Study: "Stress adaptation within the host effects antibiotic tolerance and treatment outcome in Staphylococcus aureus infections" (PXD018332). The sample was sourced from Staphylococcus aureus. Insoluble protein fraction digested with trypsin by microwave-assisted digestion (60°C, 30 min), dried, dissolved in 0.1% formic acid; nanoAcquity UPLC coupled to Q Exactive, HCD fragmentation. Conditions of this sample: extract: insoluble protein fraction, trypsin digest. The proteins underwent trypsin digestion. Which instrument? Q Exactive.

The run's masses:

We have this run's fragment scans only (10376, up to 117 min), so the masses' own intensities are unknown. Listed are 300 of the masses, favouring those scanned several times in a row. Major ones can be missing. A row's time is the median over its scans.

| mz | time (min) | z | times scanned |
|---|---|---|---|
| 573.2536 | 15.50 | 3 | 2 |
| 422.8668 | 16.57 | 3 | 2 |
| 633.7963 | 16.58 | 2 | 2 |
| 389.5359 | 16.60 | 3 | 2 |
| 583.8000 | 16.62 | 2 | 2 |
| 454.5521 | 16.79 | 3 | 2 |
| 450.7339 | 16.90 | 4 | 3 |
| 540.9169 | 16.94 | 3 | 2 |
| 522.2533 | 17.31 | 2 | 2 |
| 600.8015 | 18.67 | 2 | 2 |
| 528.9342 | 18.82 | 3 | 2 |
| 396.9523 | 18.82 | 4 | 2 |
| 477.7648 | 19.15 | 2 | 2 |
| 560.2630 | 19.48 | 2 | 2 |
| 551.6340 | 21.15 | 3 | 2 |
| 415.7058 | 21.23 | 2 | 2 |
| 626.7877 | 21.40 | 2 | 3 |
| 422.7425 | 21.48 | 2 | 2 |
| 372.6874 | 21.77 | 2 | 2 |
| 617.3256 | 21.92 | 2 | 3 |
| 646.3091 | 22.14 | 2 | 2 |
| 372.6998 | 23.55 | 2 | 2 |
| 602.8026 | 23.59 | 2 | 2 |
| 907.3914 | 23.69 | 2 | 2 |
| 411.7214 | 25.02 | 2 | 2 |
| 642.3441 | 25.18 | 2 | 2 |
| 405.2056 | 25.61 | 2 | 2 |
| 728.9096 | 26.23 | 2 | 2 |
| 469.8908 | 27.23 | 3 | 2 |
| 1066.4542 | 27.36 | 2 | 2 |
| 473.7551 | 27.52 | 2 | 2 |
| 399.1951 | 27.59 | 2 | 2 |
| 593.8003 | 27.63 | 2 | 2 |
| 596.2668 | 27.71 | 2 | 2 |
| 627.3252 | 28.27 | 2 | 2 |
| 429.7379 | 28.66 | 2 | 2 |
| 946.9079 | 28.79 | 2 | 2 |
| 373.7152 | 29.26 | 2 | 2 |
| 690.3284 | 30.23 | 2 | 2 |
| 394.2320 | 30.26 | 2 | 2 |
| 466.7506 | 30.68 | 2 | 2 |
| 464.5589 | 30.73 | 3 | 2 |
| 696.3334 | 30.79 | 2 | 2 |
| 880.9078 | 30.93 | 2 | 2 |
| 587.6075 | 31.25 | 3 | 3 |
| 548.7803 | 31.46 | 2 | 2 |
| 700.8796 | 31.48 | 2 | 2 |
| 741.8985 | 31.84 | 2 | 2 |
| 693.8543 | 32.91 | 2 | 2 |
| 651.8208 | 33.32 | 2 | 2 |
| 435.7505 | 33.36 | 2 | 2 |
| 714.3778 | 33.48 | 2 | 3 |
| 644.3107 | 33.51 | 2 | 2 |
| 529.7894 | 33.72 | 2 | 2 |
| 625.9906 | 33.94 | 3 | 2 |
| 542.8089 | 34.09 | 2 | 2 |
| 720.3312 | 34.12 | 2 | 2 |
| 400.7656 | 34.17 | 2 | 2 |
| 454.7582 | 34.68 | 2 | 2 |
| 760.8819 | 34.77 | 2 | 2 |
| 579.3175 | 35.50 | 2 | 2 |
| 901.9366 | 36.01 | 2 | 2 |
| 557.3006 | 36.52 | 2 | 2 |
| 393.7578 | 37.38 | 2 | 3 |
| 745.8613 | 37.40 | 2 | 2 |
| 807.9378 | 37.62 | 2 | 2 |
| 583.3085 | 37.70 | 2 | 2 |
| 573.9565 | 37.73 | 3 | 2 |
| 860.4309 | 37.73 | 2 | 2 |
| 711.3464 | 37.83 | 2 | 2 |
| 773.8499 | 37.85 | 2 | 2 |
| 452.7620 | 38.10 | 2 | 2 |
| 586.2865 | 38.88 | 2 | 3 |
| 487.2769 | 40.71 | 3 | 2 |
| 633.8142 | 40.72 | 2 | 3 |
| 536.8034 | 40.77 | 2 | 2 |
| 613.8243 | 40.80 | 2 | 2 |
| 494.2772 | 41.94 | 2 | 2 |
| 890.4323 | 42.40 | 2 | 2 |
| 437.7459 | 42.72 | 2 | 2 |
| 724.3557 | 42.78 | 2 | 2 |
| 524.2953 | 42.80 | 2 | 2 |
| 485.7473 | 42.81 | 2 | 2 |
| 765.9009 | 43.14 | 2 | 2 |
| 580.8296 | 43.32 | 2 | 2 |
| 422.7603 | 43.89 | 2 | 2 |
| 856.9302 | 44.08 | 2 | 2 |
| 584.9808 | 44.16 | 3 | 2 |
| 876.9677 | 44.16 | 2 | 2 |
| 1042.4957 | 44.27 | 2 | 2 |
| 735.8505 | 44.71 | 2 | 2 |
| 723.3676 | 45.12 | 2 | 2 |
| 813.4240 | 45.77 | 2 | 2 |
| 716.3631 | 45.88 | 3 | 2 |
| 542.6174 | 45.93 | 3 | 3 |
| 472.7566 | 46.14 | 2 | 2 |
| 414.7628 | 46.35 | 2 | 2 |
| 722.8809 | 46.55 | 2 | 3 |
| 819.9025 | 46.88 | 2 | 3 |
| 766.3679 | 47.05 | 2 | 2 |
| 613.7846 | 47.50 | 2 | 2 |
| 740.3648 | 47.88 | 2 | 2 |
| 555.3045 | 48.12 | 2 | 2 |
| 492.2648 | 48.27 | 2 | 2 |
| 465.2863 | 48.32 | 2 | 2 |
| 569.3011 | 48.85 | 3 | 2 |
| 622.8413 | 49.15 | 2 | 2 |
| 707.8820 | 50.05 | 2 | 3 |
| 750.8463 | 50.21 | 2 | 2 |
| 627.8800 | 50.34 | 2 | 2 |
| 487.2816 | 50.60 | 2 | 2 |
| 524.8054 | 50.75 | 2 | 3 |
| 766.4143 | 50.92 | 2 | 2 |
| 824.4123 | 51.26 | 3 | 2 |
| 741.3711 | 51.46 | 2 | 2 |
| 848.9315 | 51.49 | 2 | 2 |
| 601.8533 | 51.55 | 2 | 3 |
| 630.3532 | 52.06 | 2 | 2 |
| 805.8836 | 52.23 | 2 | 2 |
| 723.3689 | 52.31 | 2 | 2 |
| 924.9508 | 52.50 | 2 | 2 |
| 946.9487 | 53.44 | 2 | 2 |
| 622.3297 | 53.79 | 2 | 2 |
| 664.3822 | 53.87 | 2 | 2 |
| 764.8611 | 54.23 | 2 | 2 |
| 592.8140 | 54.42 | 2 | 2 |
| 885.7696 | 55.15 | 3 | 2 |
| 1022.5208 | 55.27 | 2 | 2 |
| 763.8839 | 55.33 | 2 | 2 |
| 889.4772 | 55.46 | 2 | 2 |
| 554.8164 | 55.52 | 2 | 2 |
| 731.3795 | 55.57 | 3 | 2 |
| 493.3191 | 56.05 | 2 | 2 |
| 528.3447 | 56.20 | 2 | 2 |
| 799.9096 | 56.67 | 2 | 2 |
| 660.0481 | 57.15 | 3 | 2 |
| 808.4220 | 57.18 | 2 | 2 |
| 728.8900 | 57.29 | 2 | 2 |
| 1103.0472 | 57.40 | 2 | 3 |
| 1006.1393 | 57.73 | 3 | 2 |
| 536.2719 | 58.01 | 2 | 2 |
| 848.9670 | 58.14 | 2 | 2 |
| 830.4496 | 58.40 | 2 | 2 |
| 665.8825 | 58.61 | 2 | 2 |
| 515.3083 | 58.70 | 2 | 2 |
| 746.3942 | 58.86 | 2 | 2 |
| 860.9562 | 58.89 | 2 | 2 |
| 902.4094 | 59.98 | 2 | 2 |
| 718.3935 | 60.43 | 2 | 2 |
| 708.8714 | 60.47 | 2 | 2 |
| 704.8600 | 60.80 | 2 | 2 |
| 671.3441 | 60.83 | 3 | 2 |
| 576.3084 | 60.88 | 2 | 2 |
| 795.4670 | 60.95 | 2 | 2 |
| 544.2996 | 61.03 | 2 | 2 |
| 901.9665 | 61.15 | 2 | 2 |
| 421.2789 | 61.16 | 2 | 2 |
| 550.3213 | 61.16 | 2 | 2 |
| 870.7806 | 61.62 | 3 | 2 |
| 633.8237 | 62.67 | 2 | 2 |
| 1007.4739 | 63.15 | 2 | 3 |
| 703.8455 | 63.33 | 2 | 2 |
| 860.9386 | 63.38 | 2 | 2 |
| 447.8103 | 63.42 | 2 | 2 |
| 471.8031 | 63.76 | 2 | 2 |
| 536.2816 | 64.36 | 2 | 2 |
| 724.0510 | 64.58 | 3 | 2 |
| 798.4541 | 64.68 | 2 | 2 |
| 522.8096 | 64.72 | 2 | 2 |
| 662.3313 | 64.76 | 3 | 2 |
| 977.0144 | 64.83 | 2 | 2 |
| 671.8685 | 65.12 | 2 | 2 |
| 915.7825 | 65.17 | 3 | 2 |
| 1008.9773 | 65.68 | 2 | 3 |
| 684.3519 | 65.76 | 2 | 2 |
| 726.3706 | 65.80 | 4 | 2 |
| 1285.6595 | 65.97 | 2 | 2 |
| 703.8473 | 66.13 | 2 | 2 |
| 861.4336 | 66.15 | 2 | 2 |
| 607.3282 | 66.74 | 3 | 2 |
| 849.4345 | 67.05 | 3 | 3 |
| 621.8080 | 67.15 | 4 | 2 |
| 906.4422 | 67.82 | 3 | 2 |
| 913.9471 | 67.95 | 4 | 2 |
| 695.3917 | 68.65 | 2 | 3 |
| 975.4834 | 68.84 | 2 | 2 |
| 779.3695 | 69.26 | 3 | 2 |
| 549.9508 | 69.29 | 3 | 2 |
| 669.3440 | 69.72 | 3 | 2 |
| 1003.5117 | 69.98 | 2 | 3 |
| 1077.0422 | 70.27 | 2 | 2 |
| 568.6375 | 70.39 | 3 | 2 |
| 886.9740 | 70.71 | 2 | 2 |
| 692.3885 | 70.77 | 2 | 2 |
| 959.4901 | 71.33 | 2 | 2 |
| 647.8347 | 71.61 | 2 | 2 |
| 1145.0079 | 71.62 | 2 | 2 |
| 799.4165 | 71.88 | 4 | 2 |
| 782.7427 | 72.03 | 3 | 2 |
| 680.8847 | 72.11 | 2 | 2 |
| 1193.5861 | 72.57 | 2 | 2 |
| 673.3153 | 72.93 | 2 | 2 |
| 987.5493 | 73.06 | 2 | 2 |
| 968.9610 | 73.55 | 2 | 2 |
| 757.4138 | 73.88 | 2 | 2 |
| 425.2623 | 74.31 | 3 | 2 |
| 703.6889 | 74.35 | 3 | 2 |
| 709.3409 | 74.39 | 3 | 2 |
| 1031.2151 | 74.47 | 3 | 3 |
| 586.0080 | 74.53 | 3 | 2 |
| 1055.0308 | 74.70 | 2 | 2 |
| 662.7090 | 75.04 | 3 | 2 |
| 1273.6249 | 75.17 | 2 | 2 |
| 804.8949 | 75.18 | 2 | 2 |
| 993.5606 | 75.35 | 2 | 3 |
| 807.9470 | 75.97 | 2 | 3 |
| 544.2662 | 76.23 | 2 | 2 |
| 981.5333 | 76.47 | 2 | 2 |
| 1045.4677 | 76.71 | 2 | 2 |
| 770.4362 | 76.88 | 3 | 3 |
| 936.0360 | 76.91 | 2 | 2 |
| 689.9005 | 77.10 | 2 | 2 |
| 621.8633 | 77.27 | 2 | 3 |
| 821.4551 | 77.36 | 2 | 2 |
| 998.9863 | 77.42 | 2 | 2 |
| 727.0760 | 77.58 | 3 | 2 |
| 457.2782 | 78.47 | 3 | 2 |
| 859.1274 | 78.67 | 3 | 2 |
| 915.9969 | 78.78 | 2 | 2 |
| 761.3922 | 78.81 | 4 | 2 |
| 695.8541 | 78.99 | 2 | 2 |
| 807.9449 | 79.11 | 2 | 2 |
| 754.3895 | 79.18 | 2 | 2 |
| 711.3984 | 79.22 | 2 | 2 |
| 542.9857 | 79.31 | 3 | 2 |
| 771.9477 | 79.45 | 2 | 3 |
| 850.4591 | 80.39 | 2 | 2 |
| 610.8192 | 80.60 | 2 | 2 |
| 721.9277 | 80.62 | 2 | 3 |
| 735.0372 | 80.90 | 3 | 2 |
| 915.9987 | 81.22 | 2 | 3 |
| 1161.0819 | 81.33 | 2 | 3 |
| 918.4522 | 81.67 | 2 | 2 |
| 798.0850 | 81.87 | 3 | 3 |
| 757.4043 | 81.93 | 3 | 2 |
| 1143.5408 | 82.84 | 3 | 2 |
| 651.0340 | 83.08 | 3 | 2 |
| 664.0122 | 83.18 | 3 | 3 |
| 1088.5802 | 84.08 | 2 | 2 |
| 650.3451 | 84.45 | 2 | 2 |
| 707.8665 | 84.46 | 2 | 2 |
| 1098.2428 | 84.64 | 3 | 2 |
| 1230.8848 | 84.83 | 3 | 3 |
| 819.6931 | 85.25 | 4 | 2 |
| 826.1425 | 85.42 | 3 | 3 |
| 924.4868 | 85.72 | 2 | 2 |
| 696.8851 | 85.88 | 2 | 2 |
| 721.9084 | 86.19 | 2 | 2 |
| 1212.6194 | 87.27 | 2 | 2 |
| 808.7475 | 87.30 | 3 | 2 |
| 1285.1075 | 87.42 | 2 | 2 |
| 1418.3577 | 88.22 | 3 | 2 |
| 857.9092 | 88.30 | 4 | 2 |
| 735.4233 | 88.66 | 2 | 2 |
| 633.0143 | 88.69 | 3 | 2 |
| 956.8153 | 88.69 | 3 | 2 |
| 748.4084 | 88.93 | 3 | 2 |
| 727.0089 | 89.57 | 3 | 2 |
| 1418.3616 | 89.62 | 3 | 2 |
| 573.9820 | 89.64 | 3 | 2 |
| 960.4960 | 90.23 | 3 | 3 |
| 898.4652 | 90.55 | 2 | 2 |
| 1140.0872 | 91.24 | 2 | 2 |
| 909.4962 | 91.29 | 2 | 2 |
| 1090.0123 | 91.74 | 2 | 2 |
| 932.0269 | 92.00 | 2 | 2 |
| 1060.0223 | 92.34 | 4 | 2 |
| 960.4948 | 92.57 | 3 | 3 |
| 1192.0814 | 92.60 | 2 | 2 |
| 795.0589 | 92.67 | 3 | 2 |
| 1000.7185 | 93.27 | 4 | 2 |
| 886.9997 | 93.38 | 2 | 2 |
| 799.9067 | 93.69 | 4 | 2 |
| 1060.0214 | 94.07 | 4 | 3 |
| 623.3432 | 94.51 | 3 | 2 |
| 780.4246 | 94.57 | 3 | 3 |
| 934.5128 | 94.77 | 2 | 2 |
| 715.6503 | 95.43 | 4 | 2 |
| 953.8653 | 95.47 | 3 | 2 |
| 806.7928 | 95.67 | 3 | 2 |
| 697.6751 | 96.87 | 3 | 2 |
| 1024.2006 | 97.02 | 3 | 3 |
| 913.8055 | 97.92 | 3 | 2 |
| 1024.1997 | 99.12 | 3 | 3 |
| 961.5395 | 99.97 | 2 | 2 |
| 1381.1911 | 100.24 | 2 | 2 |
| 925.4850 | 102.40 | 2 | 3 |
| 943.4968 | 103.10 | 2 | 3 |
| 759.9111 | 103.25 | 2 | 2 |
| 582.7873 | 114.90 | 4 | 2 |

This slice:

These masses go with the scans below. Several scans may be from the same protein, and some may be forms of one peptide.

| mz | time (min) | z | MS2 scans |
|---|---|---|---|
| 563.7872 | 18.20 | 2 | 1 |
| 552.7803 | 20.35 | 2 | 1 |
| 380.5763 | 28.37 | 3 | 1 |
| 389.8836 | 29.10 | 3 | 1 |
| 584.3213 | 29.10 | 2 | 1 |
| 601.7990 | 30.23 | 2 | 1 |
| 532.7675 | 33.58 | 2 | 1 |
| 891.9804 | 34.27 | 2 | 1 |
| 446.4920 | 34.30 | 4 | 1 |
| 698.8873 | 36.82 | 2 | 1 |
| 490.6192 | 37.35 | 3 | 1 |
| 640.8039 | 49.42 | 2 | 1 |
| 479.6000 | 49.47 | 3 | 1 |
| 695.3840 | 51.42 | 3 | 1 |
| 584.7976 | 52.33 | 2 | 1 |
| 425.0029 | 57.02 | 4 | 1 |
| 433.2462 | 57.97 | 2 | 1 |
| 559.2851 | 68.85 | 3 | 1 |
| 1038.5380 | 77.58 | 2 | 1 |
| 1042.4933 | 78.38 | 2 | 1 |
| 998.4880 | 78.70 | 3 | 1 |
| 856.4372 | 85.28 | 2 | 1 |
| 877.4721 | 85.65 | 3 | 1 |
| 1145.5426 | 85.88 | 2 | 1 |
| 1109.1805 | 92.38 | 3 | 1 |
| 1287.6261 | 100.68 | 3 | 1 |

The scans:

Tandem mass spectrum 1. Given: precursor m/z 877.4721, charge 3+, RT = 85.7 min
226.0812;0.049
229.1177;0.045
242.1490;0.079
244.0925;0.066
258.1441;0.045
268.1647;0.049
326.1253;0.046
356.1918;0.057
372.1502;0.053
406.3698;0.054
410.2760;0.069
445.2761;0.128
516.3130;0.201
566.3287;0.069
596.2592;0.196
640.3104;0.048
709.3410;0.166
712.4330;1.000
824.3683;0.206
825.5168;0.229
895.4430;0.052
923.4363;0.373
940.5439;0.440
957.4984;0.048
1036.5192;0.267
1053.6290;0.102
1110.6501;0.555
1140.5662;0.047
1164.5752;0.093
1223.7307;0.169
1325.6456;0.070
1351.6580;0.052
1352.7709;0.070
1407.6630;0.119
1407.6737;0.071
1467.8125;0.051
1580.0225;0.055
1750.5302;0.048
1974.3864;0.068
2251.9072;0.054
Rank 1: GHMNGVIDVLQNELGLDIPVAGLQK
Match probability: 99%
Fragment ions: 226.0812 (int(NE-H2O)) | 229.1177 (int(ID)) | 242.1490 (int(LQ)) | 244.0925 (int(NE)) | 258.1441 (y2-NH3) | 268.1647 (int(PVA)) | 326.1253 (b3) | 356.1918 (int(LQN)) | 372.1502 (int(QNE)) | 445.2761 (y4) | 516.3130 (y5) | 566.3287 (int(PVAGLQ)) | 596.2592 (b6) | 709.3410 (b7) | 712.4330 (y7) | 824.3683 (b8) | 825.5168 (y8) | 895.4430 (a9) | 923.4363 (b9) | 940.5439 (y9) | 1036.5192 (b10) | 1053.6290 (y10) | 1110.6501 (y11) | 1164.5752 (b11) | 1223.7307 (y12) | 1352.7709 (y13) | 1407.6737 (b13)

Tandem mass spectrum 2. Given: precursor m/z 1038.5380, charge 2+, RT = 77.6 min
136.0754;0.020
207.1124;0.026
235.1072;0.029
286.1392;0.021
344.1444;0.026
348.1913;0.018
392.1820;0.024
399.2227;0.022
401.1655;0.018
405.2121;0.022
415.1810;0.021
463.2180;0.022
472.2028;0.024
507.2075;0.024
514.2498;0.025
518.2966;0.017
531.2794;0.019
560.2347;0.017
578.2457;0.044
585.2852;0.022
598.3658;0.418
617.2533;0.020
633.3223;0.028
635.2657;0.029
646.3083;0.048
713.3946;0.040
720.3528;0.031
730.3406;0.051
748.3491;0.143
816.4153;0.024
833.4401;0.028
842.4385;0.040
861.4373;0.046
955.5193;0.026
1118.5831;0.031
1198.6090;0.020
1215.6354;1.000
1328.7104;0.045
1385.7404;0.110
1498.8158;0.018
Rank 1: AYLDDLGIPYIEDPNLVR
Match probability: 99%
Fragment ions: 136.0754 (imm(Y)) | 207.1124 (a2) | 235.1072 (b2) | 286.1392 (int(DLG)) | 344.1444 (int(LDD)) | 348.1913 (b3) | 392.1820 (int(YLD)) | 399.2227 (int(DLGI)) | 401.1655 (int(DDLG)) | 463.2180 (b4) | 507.2075 (int(YLDD)) | 560.2347 (b5-H2O) | 578.2457 (b5) | 598.3658 (y5) | 713.3946 (y6) | 720.3528 (a7) | 730.3406 (b7-H2O) | 748.3491 (b7) | 833.4401 (a8) | 842.4385 (y7) | 861.4373 (b8) | 955.5193 (y8) | 1118.5831 (y9) | 1198.6090 (y10-NH3) | 1215.6354 (y10) | 1328.7104 (y11) | 1385.7404 (y12) | 1498.8158 (y13)

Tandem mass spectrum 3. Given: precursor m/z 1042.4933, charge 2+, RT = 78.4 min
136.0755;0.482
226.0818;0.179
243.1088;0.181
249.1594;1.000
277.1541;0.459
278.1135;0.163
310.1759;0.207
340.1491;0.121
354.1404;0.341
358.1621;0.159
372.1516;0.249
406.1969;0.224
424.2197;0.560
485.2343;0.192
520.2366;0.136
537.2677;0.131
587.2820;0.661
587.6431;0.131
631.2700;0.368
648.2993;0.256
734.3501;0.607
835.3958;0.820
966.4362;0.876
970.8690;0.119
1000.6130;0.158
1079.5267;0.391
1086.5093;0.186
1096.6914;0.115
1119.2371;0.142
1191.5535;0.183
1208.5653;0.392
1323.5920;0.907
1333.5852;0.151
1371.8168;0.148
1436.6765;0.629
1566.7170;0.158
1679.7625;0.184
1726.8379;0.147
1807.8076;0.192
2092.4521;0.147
Rank 1: YIENQLDELMTFYNYK
Match probability: 90%
Fragment ions: 136.0755 (imm(Y)) | 243.1088 (int(NQ)) | 249.1594 (a2) | 277.1541 (b2) | 278.1135 (int(YN)) | 310.1759 (y2) | 340.1491 (int(LDE-H2O)) | 354.1404 (int(ENQ-H2O)) | 358.1621 (int(LDE)) | 372.1516 (int(ENQ)) | 406.1969 (b3) | 424.2197 (y3) | 485.2343 (int(IENQ)) | 520.2366 (b4) | 587.2820 (y4) | 631.2700 (b5-NH3) | 648.2993 (b5) | 734.3501 (y5) | 835.3958 (y6) | 966.4362 (y7) | 1079.5267 (y8) | 1208.5653 (y9) | 1323.5920 (y10) | 1333.5852 (b11-NH3) | 1436.6765 (y11) | 1807.8076 (y14)

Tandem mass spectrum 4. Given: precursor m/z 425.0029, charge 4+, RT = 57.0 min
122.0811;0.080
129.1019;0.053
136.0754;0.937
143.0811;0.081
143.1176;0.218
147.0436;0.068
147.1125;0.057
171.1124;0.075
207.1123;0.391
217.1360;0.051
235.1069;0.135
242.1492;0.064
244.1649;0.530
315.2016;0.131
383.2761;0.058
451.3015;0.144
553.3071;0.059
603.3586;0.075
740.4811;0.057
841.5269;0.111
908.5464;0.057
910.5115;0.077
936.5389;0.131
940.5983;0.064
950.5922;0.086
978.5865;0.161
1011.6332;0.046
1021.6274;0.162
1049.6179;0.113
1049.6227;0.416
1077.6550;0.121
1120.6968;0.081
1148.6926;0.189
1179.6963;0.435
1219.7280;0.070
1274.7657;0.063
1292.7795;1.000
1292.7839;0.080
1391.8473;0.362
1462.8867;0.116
Rank 1: YAAVLLRPFLTHAPK
Match probability: 99%
Fragment ions: 129.1019 (y1-H2O) | 136.0754 (imm(Y)) | 143.0811 (int(AA)) | 143.1176 (int(AV-CO)) | 147.1125 (y1) | 171.1124 (int(AV)) | 207.1123 (a2) | 235.1069 (b2) | 242.1492 (int(AAV)) | 244.1649 (y2) | 315.2016 (y3) | 383.2761 (int(LLR)) | 553.3071 (y5) | 910.5115 (y8) | 1179.6963 (y10) | 1274.7657 (y11-H2O) | 1292.7839 (y11) | 1391.8473 (y12) | 1462.8867 (y13)

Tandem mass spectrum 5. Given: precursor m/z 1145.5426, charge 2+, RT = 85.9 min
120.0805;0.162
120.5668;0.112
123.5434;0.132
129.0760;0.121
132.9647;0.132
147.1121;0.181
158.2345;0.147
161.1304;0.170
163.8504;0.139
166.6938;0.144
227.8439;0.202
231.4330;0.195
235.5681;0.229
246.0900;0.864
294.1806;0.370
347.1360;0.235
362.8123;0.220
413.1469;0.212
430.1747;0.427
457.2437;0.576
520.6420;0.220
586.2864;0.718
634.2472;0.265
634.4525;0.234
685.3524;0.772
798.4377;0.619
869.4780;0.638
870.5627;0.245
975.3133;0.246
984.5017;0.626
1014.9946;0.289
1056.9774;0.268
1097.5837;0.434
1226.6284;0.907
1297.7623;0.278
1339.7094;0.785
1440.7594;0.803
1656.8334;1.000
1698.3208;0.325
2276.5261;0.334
Rank 1: NMTTGESETIELDALVEYFK
Match probability: 99%
Fragment ions: 120.0805 (imm(F)) | 147.1121 (y1) | 246.0900 (b2) | 294.1806 (y2) | 347.1360 (b3) | 430.1747 (b4-H2O) | 457.2437 (y3) | 586.2864 (y4) | 634.2472 (b6) | 685.3524 (y5) | 798.4377 (y6) | 869.4780 (y7) | 984.5017 (y8) | 1097.5837 (y9) | 1226.6284 (y10) | 1339.7094 (y11) | 1440.7594 (y12) | 1656.8334 (y14)

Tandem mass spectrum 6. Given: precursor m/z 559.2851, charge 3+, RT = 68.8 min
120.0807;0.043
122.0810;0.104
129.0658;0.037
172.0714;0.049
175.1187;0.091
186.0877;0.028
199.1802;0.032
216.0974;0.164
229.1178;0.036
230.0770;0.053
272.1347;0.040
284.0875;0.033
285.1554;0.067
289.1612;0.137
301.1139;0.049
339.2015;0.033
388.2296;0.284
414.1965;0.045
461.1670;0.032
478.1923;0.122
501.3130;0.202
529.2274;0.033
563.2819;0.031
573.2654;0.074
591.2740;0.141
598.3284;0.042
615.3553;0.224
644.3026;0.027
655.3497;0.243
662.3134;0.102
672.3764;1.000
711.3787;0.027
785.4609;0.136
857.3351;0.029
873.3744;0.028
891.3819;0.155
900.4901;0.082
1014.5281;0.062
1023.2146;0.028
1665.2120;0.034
Rank 1: TNFDLANDLGNLVNR
Match probability: 99%
Fragment ions: 120.0807 (imm(F)) | 172.0714 (int(GN)) | 175.1187 (y1) | 186.0877 (int(AN)) | 216.0974 (b2) | 229.1178 (int(DL)) | 230.0770 (int(ND)) | 272.1347 (y2-NH3) | 285.1554 (int(LGN)) | 289.1612 (y2) | 301.1139 (int(AND)) | 388.2296 (y3) | 414.1965 (int(DLAN)) | 461.1670 (b4-NH3) | 478.1923 (b4) | 501.3130 (y4) | 563.2819 (a5) | 573.2654 (b5-H2O) | 591.2740 (b5) | 598.3284 (y5-NH3) | 615.3553 (y5) | 644.3026 (b6-H2O) | 655.3497 (y6-NH3) | 662.3134 (b6) | 672.3764 (y6) | 785.4609 (y7) | 873.3744 (b8-H2O) | 891.3819 (b8) | 900.4901 (y8) | 1014.5281 (y9)

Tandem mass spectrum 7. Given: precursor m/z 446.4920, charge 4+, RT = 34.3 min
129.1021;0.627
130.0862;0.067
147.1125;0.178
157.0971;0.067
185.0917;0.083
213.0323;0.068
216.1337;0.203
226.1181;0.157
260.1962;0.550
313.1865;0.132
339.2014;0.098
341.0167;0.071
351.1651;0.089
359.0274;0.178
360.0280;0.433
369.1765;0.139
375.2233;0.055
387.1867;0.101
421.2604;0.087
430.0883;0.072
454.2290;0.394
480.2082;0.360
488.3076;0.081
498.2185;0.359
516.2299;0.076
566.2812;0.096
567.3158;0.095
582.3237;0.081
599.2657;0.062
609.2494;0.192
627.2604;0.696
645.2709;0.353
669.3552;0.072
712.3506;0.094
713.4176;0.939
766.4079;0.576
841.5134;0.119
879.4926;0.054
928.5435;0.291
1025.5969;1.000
Rank 1: EEKEEIPSKPQIDIK
Match probability: 99%
Fragment ions: 129.1021 (y1-H2O) | 130.0862 (y1-NH3) | 147.1125 (y1) | 185.0917 (b3-H2O++) | 216.1337 (int(SK)) | 226.1181 (int(PQ)) | 260.1962 (y2) | 313.1865 (int(PSK)) | 339.2014 (int(PQI)) | 369.1765 (b3-H2O) | 375.2233 (y3) | 387.1867 (b3) | 421.2604 (y7++) | 454.2290 (int(PQID)) | 488.3076 (y4) | 498.2185 (b4-H2O) | 516.2299 (b4) | 567.3158 (int(PQIDI)) | 627.2604 (b5-H2O) | 645.2709 (b5) | 713.4176 (y6) | 841.5134 (y7) | 928.5435 (y8) | 1025.5969 (y9)

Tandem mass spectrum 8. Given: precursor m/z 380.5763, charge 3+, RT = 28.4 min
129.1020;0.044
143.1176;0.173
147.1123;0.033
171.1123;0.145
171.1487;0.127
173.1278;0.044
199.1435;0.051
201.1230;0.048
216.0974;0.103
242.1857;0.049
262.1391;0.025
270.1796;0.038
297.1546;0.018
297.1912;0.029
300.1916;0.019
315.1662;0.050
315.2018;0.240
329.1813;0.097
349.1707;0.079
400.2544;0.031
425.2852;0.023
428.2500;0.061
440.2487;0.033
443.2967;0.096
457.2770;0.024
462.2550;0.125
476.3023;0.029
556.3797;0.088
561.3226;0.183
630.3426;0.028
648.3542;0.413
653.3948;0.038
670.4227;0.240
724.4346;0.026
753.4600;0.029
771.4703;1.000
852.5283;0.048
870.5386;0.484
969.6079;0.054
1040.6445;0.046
Rank 1: VAVVTNLKPAK
Match probability: 99%
Fragment ions: 129.1020 (y1-H2O) | 143.1176 (a2) | 147.1123 (y1) | 171.1123 (b2) | 171.1487 (int(VV-CO)) | 199.1435 (int(VV)) | 201.1230 (y2-NH3) | 216.0974 (int(TN)) | 242.1857 (a3) | 270.1796 (b3) | 297.1546 (int(VTN-H2O)) | 297.1912 (y3-H2O) | 300.1916 (int(VVT)) | 315.1662 (int(VTN)) | 315.2018 (y3) | 329.1813 (int(TNL)) | 425.2852 (y4-H2O) | 428.2500 (int(VTNL)) | 443.2967 (y4) | 457.2770 (int(TNLK)) | 476.3023 (y9-H2O++) | 556.3797 (y5) | 653.3948 (y6-NH3) | 670.4227 (y6) | 753.4600 (y7-H2O) | 771.4703 (y7) | 852.5283 (y8-H2O) | 870.5386 (y8) | 969.6079 (y9) | 1040.6445 (y10)

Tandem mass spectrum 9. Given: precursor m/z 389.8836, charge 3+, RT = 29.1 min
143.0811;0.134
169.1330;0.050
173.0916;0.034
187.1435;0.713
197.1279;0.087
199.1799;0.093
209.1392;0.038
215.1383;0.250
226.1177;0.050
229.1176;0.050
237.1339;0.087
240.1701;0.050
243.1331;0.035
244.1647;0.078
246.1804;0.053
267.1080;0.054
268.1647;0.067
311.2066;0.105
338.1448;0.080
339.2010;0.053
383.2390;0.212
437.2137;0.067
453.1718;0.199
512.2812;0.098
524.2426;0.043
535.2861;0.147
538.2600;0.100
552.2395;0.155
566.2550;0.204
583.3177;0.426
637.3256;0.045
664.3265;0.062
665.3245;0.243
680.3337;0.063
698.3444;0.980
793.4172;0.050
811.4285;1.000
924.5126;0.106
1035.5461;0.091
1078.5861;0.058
Rank 1: AATIIDAEHVK
Match probability: 99%
Fragment ions: 143.0811 (b2) | 173.0916 (int(AT)) | 187.1435 (int(TI-CO)) | 197.1279 (int(TI-H2O)) | 209.1392 (int(HV-CO)) | 215.1383 (int(TI)) | 226.1177 (b3-H2O) | 229.1176 (int(ID)) | 237.1339 (int(HV)) | 246.1804 (y2) | 267.1080 (int(EH)) | 338.1448 (int(AEH)) | 339.2010 (b4-H2O) | 383.2390 (y3) | 437.2137 (int(AEHV)) | 453.1718 (int(DAEH)) | 512.2812 (y4) | 583.3177 (y5) | 680.3337 (y6-H2O) | 698.3444 (y6) | 793.4172 (y7-H2O) | 811.4285 (y7) | 924.5126 (y8) | 1078.5861 (y10-H2O)

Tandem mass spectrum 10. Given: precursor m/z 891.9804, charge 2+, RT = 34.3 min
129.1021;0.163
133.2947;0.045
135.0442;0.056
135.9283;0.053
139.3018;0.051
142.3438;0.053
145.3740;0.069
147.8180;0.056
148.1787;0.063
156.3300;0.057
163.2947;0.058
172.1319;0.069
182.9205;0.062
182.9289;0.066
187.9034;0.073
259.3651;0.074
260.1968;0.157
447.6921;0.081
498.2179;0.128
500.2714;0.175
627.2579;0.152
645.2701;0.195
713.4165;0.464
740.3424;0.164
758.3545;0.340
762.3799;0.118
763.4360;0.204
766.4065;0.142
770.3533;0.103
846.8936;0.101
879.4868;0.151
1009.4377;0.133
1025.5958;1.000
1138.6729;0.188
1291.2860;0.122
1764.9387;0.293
The same neutral mass as scan 7, at another charge and at about the same time. The peaks in common include scan 7's b5, y2, y6 and y9.
Rank 1: EEKEEIPSKPQIDIK
Match probability: 90%
Fragment ions: 129.1021 (y1-H2O) | 260.1968 (y2) | 498.2179 (b4-H2O) | 500.2714 (int(KEEI)) | 627.2579 (b5-H2O) | 645.2701 (b5) | 713.4165 (y6) | 740.3424 (b6-H2O) | 758.3545 (b6) | 762.3799 (b13++) | 1025.5958 (y9) | 1138.6729 (y10)

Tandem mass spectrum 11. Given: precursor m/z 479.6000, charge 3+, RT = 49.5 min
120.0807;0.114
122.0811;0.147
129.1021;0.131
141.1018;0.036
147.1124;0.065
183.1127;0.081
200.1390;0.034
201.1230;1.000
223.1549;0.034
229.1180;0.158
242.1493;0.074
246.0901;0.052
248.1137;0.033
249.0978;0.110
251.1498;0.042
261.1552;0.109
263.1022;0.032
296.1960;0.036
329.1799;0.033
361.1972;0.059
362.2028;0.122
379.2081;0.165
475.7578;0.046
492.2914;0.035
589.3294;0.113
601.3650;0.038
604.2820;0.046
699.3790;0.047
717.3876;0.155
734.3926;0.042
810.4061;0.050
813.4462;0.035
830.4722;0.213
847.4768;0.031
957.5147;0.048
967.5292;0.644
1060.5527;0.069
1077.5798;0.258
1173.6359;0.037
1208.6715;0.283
Rank 1: DLIQHIQNLTNK
Match probability: 99%
Fragment ions: 129.1021 (y1-H2O) | 147.1124 (y1) | 201.1230 (a2) | 223.1549 (int(HI-CO)) | 229.1180 (b2) | 242.1493 (int(IQ)) | 251.1498 (int(HI)) | 261.1552 (y2) | 329.1799 (int(NLT)) | 362.2028 (y3) | 379.2081 (int(IQH)) | 475.7578 (y8-NH3++) | 492.2914 (int(LIQH)) | 589.3294 (y5) | 699.3790 (y6-H2O) | 717.3876 (y6) | 813.4462 (y7-NH3) | 830.4722 (y7) | 967.5292 (y8) | 1077.5798 (y9-H2O) | 1208.6715 (y10)

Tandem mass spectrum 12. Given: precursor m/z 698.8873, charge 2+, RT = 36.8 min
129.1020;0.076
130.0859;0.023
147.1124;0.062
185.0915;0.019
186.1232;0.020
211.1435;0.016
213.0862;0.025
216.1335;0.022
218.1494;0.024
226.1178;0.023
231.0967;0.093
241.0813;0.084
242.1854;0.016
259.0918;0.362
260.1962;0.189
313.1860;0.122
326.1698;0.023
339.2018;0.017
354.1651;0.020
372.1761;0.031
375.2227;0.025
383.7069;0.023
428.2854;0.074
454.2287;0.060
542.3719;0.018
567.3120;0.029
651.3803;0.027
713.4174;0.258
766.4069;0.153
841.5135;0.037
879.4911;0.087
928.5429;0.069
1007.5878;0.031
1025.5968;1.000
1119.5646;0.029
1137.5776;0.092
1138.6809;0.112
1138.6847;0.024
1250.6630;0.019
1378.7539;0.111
Compared with scan 7, this peptide measures about 386.18 Da lighter. Shared peaks include that scan's y1, y2, y3, y6, y7, y8 and y9. Moved by the same mass: scan 7's b5 to 259.0918 (b2 here).
Rank 1: EEIPSKPQIDIK
Match probability: 99%
Fragment ions: 129.1020 (y1-H2O) | 130.0859 (y1-NH3) | 147.1124 (y1) | 185.0915 (int(PS)) | 211.1435 (int(IP)) | 216.1335 (int(SK)) | 226.1178 (int(PQ)) | 231.0967 (a2) | 241.0813 (b2-H2O) | 242.1854 (y2-H2O) | 259.0918 (b2) | 260.1962 (y2) | 313.1860 (int(PSK)) | 339.2018 (int(PQI)) | 354.1651 (b3-H2O) | 372.1761 (b3) | 375.2227 (y3) | 454.2287 (int(PQID)) | 567.3120 (int(PQIDI)) | 651.3803 (int(PSKPQI)) | 713.4174 (y6) | 841.5135 (y7) | 928.5429 (y8) | 1007.5878 (y9-H2O) | 1025.5968 (y9) | 1119.5646 (b10-H2O) | 1137.5776 (b10) | 1138.6847 (y10) | 1250.6630 (b11)

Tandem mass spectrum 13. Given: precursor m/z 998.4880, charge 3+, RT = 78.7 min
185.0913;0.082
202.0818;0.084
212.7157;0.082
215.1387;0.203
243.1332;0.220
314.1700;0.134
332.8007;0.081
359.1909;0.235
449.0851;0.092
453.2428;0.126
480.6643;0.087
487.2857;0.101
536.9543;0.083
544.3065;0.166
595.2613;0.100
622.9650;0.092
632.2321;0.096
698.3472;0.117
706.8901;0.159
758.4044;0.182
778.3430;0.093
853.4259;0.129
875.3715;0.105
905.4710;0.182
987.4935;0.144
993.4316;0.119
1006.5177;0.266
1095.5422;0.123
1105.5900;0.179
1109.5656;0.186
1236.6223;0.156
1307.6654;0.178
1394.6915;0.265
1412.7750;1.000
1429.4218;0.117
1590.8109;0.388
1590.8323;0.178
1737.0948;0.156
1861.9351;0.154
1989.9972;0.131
Rank 1: IEAFDNSNIQGVDPVSAMVTFVDGKPDK
Match probability: 99%
Fragment ions: 202.0818 (int(NS)) | 215.1387 (a2) | 243.1332 (b2) | 314.1700 (b3) | 359.1909 (y3) | 453.2428 (y8++) | 487.2857 (y4) | 544.3065 (y5) | 758.4044 (y7) | 853.4259 (y16++) | 905.4710 (y8) | 1006.5177 (y9) | 1105.5900 (y10) | 1236.6223 (y11) | 1307.6654 (y12) | 1394.6915 (y13) | 1590.8109 (y15) | 1861.9351 (y18) | 1989.9972 (y19)

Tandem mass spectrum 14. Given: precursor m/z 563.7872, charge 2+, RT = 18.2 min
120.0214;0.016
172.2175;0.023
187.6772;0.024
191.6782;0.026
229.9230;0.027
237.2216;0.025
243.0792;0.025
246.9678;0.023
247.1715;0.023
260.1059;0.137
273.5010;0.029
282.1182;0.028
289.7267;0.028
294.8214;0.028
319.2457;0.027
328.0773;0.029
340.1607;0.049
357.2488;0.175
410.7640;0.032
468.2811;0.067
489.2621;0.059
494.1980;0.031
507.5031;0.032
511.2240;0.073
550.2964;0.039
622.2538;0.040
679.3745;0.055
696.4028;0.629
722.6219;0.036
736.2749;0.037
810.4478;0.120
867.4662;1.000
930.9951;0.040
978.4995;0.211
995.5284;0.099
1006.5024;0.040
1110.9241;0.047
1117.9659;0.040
Rank 1: MQGNPNQPIK
Match probability: 99%
Fragment ions: 243.0792 (b2-NH3) | 260.1059 (b2) | 340.1607 (int(PNQ)) | 357.2488 (y3) | 468.2811 (y4-NH3) | 550.2964 (int(PNQPI)) | 679.3745 (y6-NH3) | 696.4028 (y6) | 810.4478 (y7) | 867.4662 (y8) | 978.4995 (y9-NH3) | 995.5284 (y9)

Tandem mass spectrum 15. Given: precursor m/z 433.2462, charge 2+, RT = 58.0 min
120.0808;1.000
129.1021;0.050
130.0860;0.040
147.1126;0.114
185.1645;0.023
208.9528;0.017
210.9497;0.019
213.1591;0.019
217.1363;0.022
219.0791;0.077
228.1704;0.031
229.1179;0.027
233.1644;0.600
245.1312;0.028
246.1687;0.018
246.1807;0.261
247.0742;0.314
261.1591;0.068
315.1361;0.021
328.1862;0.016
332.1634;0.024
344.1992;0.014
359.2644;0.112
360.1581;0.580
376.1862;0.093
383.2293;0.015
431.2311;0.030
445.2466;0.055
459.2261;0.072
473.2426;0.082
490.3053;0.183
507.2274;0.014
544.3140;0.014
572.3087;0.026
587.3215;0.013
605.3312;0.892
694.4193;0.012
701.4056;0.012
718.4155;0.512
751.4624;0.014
Rank 1: FISRTNK
Match probability: 80%
Next best: none of these, 20%
Fragment ions: 120.0808 (imm(F)) | 129.1021 (y1-H2O) | 130.0860 (y1-NH3) | 147.1126 (y1) | 233.1644 (a2) | 261.1591 (b2) | 344.1992 (y3-H2O) | 587.3215 (b5-H2O) | 605.3312 (b5) | 701.4056 (y6-NH3) | 718.4155 (y6)

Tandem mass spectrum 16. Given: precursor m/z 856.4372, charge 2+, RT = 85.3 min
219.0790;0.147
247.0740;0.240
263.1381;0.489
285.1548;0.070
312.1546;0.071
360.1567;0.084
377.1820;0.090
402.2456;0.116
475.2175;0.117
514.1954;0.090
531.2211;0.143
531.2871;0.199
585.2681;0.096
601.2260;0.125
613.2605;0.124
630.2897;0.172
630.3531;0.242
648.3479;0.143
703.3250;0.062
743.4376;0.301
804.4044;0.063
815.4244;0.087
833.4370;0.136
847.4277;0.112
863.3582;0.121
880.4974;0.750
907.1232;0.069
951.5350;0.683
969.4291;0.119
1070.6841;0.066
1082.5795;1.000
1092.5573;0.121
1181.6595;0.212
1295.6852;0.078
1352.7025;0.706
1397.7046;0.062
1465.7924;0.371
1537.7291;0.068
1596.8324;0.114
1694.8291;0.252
Rank 1: DMLGNVMAHLVENIR
Match probability: 99%
Fragment ions: 219.0790 (a2) | 247.0740 (b2) | 285.1548 (int(LGN)) | 360.1567 (b3) | 402.2456 (y3) | 514.1954 (b5-NH3) | 531.2211 (b5) | 531.2871 (y4) | 613.2605 (b6-NH3) | 630.2897 (b6) | 630.3531 (y5) | 648.3479 (y11++) | 743.4376 (y6) | 847.4277 (prec-H2O++) | 880.4974 (y7) | 951.5350 (y8) | 969.4291 (b9) | 1082.5795 (y9) | 1295.6852 (y11) | 1352.7025 (y12) | 1465.7924 (y13) | 1537.7291 (b14) | 1596.8324 (y14)

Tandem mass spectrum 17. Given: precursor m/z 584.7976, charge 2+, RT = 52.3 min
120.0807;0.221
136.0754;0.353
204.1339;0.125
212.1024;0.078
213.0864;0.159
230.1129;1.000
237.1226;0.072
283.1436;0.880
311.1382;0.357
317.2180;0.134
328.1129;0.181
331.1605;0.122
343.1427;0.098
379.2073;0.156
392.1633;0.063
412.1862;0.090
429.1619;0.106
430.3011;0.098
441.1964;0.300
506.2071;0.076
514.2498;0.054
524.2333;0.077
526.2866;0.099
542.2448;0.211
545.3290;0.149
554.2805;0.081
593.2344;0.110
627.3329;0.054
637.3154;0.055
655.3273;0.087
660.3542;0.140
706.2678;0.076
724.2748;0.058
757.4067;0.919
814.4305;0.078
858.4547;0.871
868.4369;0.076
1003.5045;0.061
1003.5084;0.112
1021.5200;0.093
Rank 1: FYTPDDIIGK
Match probability: 99%
Fragment ions: 120.0807 (imm(F)) | 136.0754 (imm(Y)) | 204.1339 (y2) | 213.0864 (int(PD)) | 283.1436 (a2) | 311.1382 (b2) | 317.2180 (y3) | 328.1129 (int(PDD)) | 379.2073 (y7++) | 412.1862 (b3) | 429.1619 (int(TPDD)) | 430.3011 (y4) | 441.1964 (int(PDDI)) | 545.3290 (y5) | 554.2805 (int(PDDII)) | 660.3542 (y6) | 757.4067 (y7) | 858.4547 (y8) | 1003.5084 (y9-H2O) | 1021.5200 (y9)

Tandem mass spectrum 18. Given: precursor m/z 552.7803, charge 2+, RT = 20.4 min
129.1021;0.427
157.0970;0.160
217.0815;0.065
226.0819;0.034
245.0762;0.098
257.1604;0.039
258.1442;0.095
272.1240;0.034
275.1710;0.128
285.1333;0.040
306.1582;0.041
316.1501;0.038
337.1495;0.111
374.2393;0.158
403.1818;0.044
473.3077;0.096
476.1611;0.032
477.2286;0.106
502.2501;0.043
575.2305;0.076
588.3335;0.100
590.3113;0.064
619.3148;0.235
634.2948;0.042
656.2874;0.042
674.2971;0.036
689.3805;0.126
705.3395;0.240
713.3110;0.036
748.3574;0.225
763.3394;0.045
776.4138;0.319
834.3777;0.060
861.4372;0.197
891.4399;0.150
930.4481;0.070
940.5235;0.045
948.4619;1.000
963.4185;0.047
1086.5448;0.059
Rank 1: GVGDSTDVVQK
Match probability: 99%
Fragment ions: 129.1021 (a2) | 157.0970 (b2) | 217.0815 (int(TD)) | 257.1604 (y2-H2O) | 258.1442 (y2-NH3) | 272.1240 (int(VGD)) | 275.1710 (y2) | 316.1501 (int(TDV)) | 374.2393 (y3) | 403.1818 (int(STDV)) | 473.3077 (y4) | 588.3335 (y5) | 689.3805 (y6) | 713.3110 (b8-H2O) | 776.4138 (y7) | 891.4399 (y8) | 930.4481 (y9-H2O) | 948.4619 (y9)

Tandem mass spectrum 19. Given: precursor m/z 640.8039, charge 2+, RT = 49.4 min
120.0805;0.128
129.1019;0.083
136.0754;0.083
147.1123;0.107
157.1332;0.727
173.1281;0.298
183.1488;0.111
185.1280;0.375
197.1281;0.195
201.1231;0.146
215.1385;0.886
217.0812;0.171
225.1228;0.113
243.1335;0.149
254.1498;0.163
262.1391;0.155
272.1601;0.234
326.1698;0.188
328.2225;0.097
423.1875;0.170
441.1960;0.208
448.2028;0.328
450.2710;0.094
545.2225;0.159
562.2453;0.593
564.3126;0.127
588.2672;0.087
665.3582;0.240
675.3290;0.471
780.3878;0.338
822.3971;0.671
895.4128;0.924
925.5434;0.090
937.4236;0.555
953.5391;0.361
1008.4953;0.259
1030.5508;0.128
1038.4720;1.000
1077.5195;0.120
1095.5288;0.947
Rank 1: EITDFLNGEDK
Match probability: 99%
Fragment ions: 120.0805 (imm(F)) | 129.1019 (y1-H2O) | 147.1123 (y1) | 215.1385 (a2) | 217.0812 (int(TD)) | 225.1228 (b2-H2O) | 243.1335 (b2) | 262.1391 (y2) | 326.1698 (b3-H2O) | 441.1960 (b4-H2O) | 448.2028 (y4) | 545.2225 (y5-NH3) | 562.2453 (y5) | 588.2672 (b5-H2O) | 675.3290 (y6) | 822.3971 (y7) | 937.4236 (y8) | 1038.4720 (y9)
Likely interfering peptide: ALSLDDTNGFVK (2+), giving 185.1280 (b2) | 272.1601 (b3) | 450.2710 (y4) | 564.3126 (y5) | 665.3582 (y6) | 780.3878 (y7) | 895.4128 (y8) | 1008.4953 (y9) | 1095.5288 (y10)

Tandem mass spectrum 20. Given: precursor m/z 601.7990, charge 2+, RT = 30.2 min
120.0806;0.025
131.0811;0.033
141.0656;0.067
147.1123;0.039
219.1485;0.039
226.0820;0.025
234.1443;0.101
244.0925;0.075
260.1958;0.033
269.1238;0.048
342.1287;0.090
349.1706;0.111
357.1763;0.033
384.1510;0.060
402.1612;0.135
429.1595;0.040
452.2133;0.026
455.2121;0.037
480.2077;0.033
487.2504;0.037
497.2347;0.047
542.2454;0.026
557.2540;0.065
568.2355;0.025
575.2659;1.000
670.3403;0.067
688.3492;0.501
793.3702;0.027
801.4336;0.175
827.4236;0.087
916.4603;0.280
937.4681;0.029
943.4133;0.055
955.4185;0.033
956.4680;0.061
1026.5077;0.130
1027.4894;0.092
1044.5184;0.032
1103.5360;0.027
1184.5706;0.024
Rank 1: GTQDILPEDSK
Match probability: 99%
Fragment ions: 131.0811 (a2) | 141.0656 (b2-H2O) | 147.1123 (y1) | 234.1443 (y2) | 244.0925 (int(QD)) | 269.1238 (b3-H2O) | 342.1287 (int(PED)) | 349.1706 (y3) | 357.1763 (int(QDI)) | 384.1510 (b4-H2O) | 402.1612 (b4) | 429.1595 (int(PEDS)) | 455.2121 (int(LPED)) | 497.2347 (b5-H2O) | 557.2540 (y5-H2O) | 575.2659 (y5) | 670.3403 (y6-H2O) | 688.3492 (y6) | 801.4336 (y7) | 916.4603 (y8) | 1026.5077 (y9-H2O) | 1027.4894 (y9-NH3) | 1044.5184 (y9)

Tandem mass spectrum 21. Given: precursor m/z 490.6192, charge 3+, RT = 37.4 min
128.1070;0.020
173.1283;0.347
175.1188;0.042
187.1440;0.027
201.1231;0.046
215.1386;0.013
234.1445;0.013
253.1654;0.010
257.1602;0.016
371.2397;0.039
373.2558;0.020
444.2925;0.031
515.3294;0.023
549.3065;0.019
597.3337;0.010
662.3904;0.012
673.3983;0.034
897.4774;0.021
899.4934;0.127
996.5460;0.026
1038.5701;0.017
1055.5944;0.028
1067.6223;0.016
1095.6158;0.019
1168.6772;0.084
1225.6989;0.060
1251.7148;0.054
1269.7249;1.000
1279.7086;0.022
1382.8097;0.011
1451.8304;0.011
Rank 1: SITLRPEGTAAVVR
Match probability: 99%
Fragment ions: 173.1283 (a2) | 175.1188 (y1) | 187.1440 (int(IT-CO)) | 201.1231 (b2) | 215.1386 (int(IT)) | 257.1602 (y2-NH3) | 371.2397 (int(TLR)) | 373.2558 (y3) | 444.2925 (y4) | 515.3294 (y5) | 673.3983 (y7) | 899.4934 (y9) | 1038.5701 (y10-NH3) | 1055.5944 (y10) | 1168.6772 (y11) | 1251.7148 (y12-H2O) | 1269.7249 (y12) | 1382.8097 (y13)

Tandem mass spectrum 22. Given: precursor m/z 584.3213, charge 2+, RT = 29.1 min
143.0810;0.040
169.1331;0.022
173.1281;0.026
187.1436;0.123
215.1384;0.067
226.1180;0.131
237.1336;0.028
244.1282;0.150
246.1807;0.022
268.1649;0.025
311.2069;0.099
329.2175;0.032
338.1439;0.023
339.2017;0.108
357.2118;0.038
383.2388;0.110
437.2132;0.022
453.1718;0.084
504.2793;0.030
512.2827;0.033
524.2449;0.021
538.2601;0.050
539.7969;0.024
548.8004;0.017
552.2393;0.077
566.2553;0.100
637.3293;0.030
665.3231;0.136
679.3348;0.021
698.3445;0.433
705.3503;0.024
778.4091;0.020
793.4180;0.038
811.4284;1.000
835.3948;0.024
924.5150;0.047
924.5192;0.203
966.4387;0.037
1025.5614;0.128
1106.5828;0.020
Same neutral mass as scan 9, at another charge and at about the same time. Recurring here: scan 9's b2, y2, y3, y4, y6, y7 and y8.
Rank 1: AATIIDAEHVK
Match probability: 99%
Fragment ions: 143.0810 (b2) | 187.1436 (int(TI-CO)) | 215.1384 (int(TI)) | 226.1180 (b3-H2O) | 237.1336 (int(HV)) | 244.1282 (b3) | 246.1807 (y2) | 329.2175 (a4) | 338.1439 (int(AEH)) | 339.2017 (b4-H2O) | 357.2118 (b4) | 383.2388 (y3) | 437.2132 (int(AEHV)) | 453.1718 (int(DAEH)) | 504.2793 (y9-H2O++) | 512.2827 (y4) | 539.7969 (y10-H2O++) | 548.8004 (y10++) | 698.3445 (y6) | 793.4180 (y7-H2O) | 811.4284 (y7) | 924.5150 (y8) | 1025.5614 (y9)

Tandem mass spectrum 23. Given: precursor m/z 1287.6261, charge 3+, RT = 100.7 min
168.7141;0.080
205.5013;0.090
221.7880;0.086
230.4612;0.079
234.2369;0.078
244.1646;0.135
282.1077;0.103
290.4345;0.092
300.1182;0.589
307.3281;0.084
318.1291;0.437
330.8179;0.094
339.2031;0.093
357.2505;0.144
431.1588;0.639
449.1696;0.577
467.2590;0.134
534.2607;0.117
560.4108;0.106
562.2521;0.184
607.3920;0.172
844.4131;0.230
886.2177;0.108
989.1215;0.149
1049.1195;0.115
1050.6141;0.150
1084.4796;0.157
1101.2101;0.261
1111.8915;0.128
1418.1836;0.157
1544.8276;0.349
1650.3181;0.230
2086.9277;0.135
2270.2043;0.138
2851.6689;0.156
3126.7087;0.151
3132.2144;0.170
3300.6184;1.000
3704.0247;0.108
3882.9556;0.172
Rank 1: DTTMIPLQQTEEEEFYTFIGQFYSLNQHILPK
Match probability: 60%
Next best: none of these, 40%
Fragment ions: 244.1646 (y2) | 300.1182 (b3-H2O) | 318.1291 (b3) | 339.2031 (int(PLQ)) | 357.2505 (y3) | 431.1588 (b4-H2O) | 449.1696 (b4) | 467.2590 (int(PLQQ)) | 534.2607 (a5) | 562.2521 (b5) | 607.3920 (y5) | 1544.8276 (y13) | 1650.3181 (y27++)

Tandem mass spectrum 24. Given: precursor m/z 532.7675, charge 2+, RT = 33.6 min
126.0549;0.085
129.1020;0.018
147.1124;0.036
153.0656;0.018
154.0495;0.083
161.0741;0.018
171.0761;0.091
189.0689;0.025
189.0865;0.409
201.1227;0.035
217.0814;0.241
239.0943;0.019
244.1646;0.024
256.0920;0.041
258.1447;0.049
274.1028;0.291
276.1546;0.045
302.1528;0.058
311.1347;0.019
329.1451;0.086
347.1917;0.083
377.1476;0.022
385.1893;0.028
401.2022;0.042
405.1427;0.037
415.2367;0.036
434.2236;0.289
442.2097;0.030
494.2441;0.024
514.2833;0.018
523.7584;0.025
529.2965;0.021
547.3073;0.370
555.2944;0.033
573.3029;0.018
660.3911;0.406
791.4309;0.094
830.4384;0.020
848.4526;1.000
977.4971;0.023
Rank 1: SEGMILSAEK
Match probability: 99%
Fragment ions: 129.1020 (y1-H2O) | 147.1124 (y1) | 161.0741 (int(GM-CO)) | 189.0689 (int(GM)) | 189.0865 (a2) | 201.1227 (int(LS)) | 217.0814 (b2) | 256.0920 (b3-H2O) | 258.1447 (y2-H2O) | 274.1028 (b3) | 276.1546 (y2) | 302.1528 (int(GMI)) | 347.1917 (y3) | 377.1476 (a4) | 401.2022 (int(LSAE)) | 405.1427 (b4) | 415.2367 (int(GMIL)) | 434.2236 (y4) | 523.7584 (prec-H2O++) | 529.2965 (y5-H2O) | 547.3073 (y5) | 660.3911 (y6) | 791.4309 (y7) | 830.4384 (y8-H2O) | 848.4526 (y8) | 977.4971 (y9)

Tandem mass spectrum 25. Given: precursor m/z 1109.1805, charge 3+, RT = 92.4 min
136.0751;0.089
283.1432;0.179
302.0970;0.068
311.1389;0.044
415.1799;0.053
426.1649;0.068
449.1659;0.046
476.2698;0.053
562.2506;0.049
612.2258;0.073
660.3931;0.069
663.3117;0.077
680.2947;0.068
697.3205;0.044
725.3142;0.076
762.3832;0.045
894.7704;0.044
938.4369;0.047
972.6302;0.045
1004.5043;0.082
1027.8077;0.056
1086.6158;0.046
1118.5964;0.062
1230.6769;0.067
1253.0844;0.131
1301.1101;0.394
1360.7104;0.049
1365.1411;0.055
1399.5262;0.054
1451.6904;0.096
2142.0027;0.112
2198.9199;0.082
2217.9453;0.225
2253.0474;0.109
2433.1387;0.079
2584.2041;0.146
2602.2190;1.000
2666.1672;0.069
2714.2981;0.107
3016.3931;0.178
Rank 1: YFDGELPAYQGPLHELDEEMEAMALETVK
Match probability: 90%
Fragment ions: 136.0751 (imm(Y)) | 283.1432 (a2) | 302.0970 (int(DGE)) | 311.1389 (b2) | 415.1799 (int(DGEL)) | 426.1649 (b3) | 449.1659 (int(FDGE)) | 476.2698 (y4) | 612.2258 (b5) | 660.3931 (y6) | 697.3205 (a6) | 725.3142 (b6) | 1301.1101 (y23++) | 1451.6904 (b13) | 2142.0027 (y19) | 2253.0474 (y20-NH3) | 2433.1387 (y21) | 2584.2041 (y23-NH3) | 2666.1672 (b23) | 2714.2981 (y24)

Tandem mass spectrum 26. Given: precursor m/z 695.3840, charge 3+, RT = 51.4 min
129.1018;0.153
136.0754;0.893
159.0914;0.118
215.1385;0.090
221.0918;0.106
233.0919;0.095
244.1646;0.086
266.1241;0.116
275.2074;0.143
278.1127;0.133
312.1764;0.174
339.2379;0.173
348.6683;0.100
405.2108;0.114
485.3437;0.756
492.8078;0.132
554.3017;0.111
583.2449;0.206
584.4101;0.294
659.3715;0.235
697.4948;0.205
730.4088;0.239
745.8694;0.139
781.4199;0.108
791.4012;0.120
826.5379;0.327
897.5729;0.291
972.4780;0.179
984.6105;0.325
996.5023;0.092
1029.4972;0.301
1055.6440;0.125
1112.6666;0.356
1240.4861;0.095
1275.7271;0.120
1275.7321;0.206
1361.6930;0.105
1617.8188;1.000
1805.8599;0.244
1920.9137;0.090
Rank 1: HQTSELLYGASAEIVPLKK
Match probability: 99%
Fragment ions: 129.1018 (y1-H2O) | 136.0754 (imm(Y)) | 221.0918 (int(YG)) | 266.1241 (b2) | 275.2074 (y2) | 339.2379 (int(PLK)) | 348.6683 (b6++) | 405.2108 (b7++) | 485.3437 (y4) | 492.8078 (y9++) | 583.2449 (b5) | 584.4101 (y5) | 697.4948 (y6) | 791.4012 (b7-H2O) | 826.5379 (y7) | 897.5729 (y8) | 972.4780 (b8) | 984.6105 (y9) | 1029.4972 (b9) | 1055.6440 (y10) | 1112.6666 (y11) | 1275.7321 (y12)

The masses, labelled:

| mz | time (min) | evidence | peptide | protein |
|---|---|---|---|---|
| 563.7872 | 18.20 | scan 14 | MQGNPNQPIK | hisS |
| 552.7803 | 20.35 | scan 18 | GVGDSTDVVQK | hisS |
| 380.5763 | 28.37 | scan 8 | VAVVTNLKPAK | metG |
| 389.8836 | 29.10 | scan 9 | AATIIDAEHVK | metG |
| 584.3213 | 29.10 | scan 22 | AATIIDAEHVK | metG |
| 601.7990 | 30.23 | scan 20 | GTQDILPEDSK | hisS |
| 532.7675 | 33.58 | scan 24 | SEGMILSAEK | metG |
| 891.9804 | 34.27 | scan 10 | EEKEEIPSKPQIDIK | metG |
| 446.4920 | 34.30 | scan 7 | EEKEEIPSKPQIDIK | metG |
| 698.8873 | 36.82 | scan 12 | EEIPSKPQIDIK | metG |
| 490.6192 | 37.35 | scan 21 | SITLRPEGTAAVVR | hisS |
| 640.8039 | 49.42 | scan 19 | EITDFLNGEDK | uvrC |
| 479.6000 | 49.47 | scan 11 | DLIQHIQNLTNK | uvrC |
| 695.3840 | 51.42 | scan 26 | HQTSELLYGASAEIVPLKK | uvrC |
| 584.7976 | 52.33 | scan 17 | FYTPDDIIGK | metG |
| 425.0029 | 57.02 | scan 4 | YAAVLLRPFLTHAPK | metG |
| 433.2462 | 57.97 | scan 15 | FISRTNK (uncertain) | metG, if the peptide is right |
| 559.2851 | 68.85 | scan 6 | TNFDLANDLGNLVNR | metG |
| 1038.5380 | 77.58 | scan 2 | AYLDDLGIPYIEDPNLVR | hisS |
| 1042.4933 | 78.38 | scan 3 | YIENQLDELMTFYNYK | hisS |
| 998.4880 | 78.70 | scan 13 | IEAFDNSNIQGVDPVSAMVTFVDGKPDK | uvrC |
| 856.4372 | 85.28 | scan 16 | DMLGNVMAHLVENIR | metG |
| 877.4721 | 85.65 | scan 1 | GHMNGVIDVLQNELGLDIPVAGLQK | uvrC |
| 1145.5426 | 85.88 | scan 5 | NMTTGESETIELDALVEYFK | hisS |
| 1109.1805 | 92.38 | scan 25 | YFDGELPAYQGPLHELDEEMEAMALETVK | metG |
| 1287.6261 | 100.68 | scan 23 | DTTMIPLQQTEEEEFYTFIGQFYSLNQHILPK (uncertain) | uvrC, if the peptide is right |

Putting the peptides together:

- Scans 1, 11, 13, 19 and 26: 5 peptides of UvrABC system protein C (uvrC, Q9ZEH3). These scans cover residues 189-199, 226-237, 384-411, 460-484 and 488-506 of its 593 residues. Scan 23 may belong here too.
- Scans 2, 3, 5, 14, 18, 20 and 21: 7 peptides of Histidine--tRNA ligase (hisS, P60911). These scans cover residues 7-17, 21-36, 52-62, 74-87, 94-103, 240-257 and 400-419 of its 420 residues.
- Scans 4, 6, 7, 8, 9, 10, 12, 16, 17, 22, 24 and 25: 10 peptides of Methionine--tRNA ligase (metG, P67578). These scans cover residues 356-370, 378-406, 451-480, 542-556, 565-575, 601-610, 612-622 and 628-637 of its 657 residues. Scan 15 may belong here too.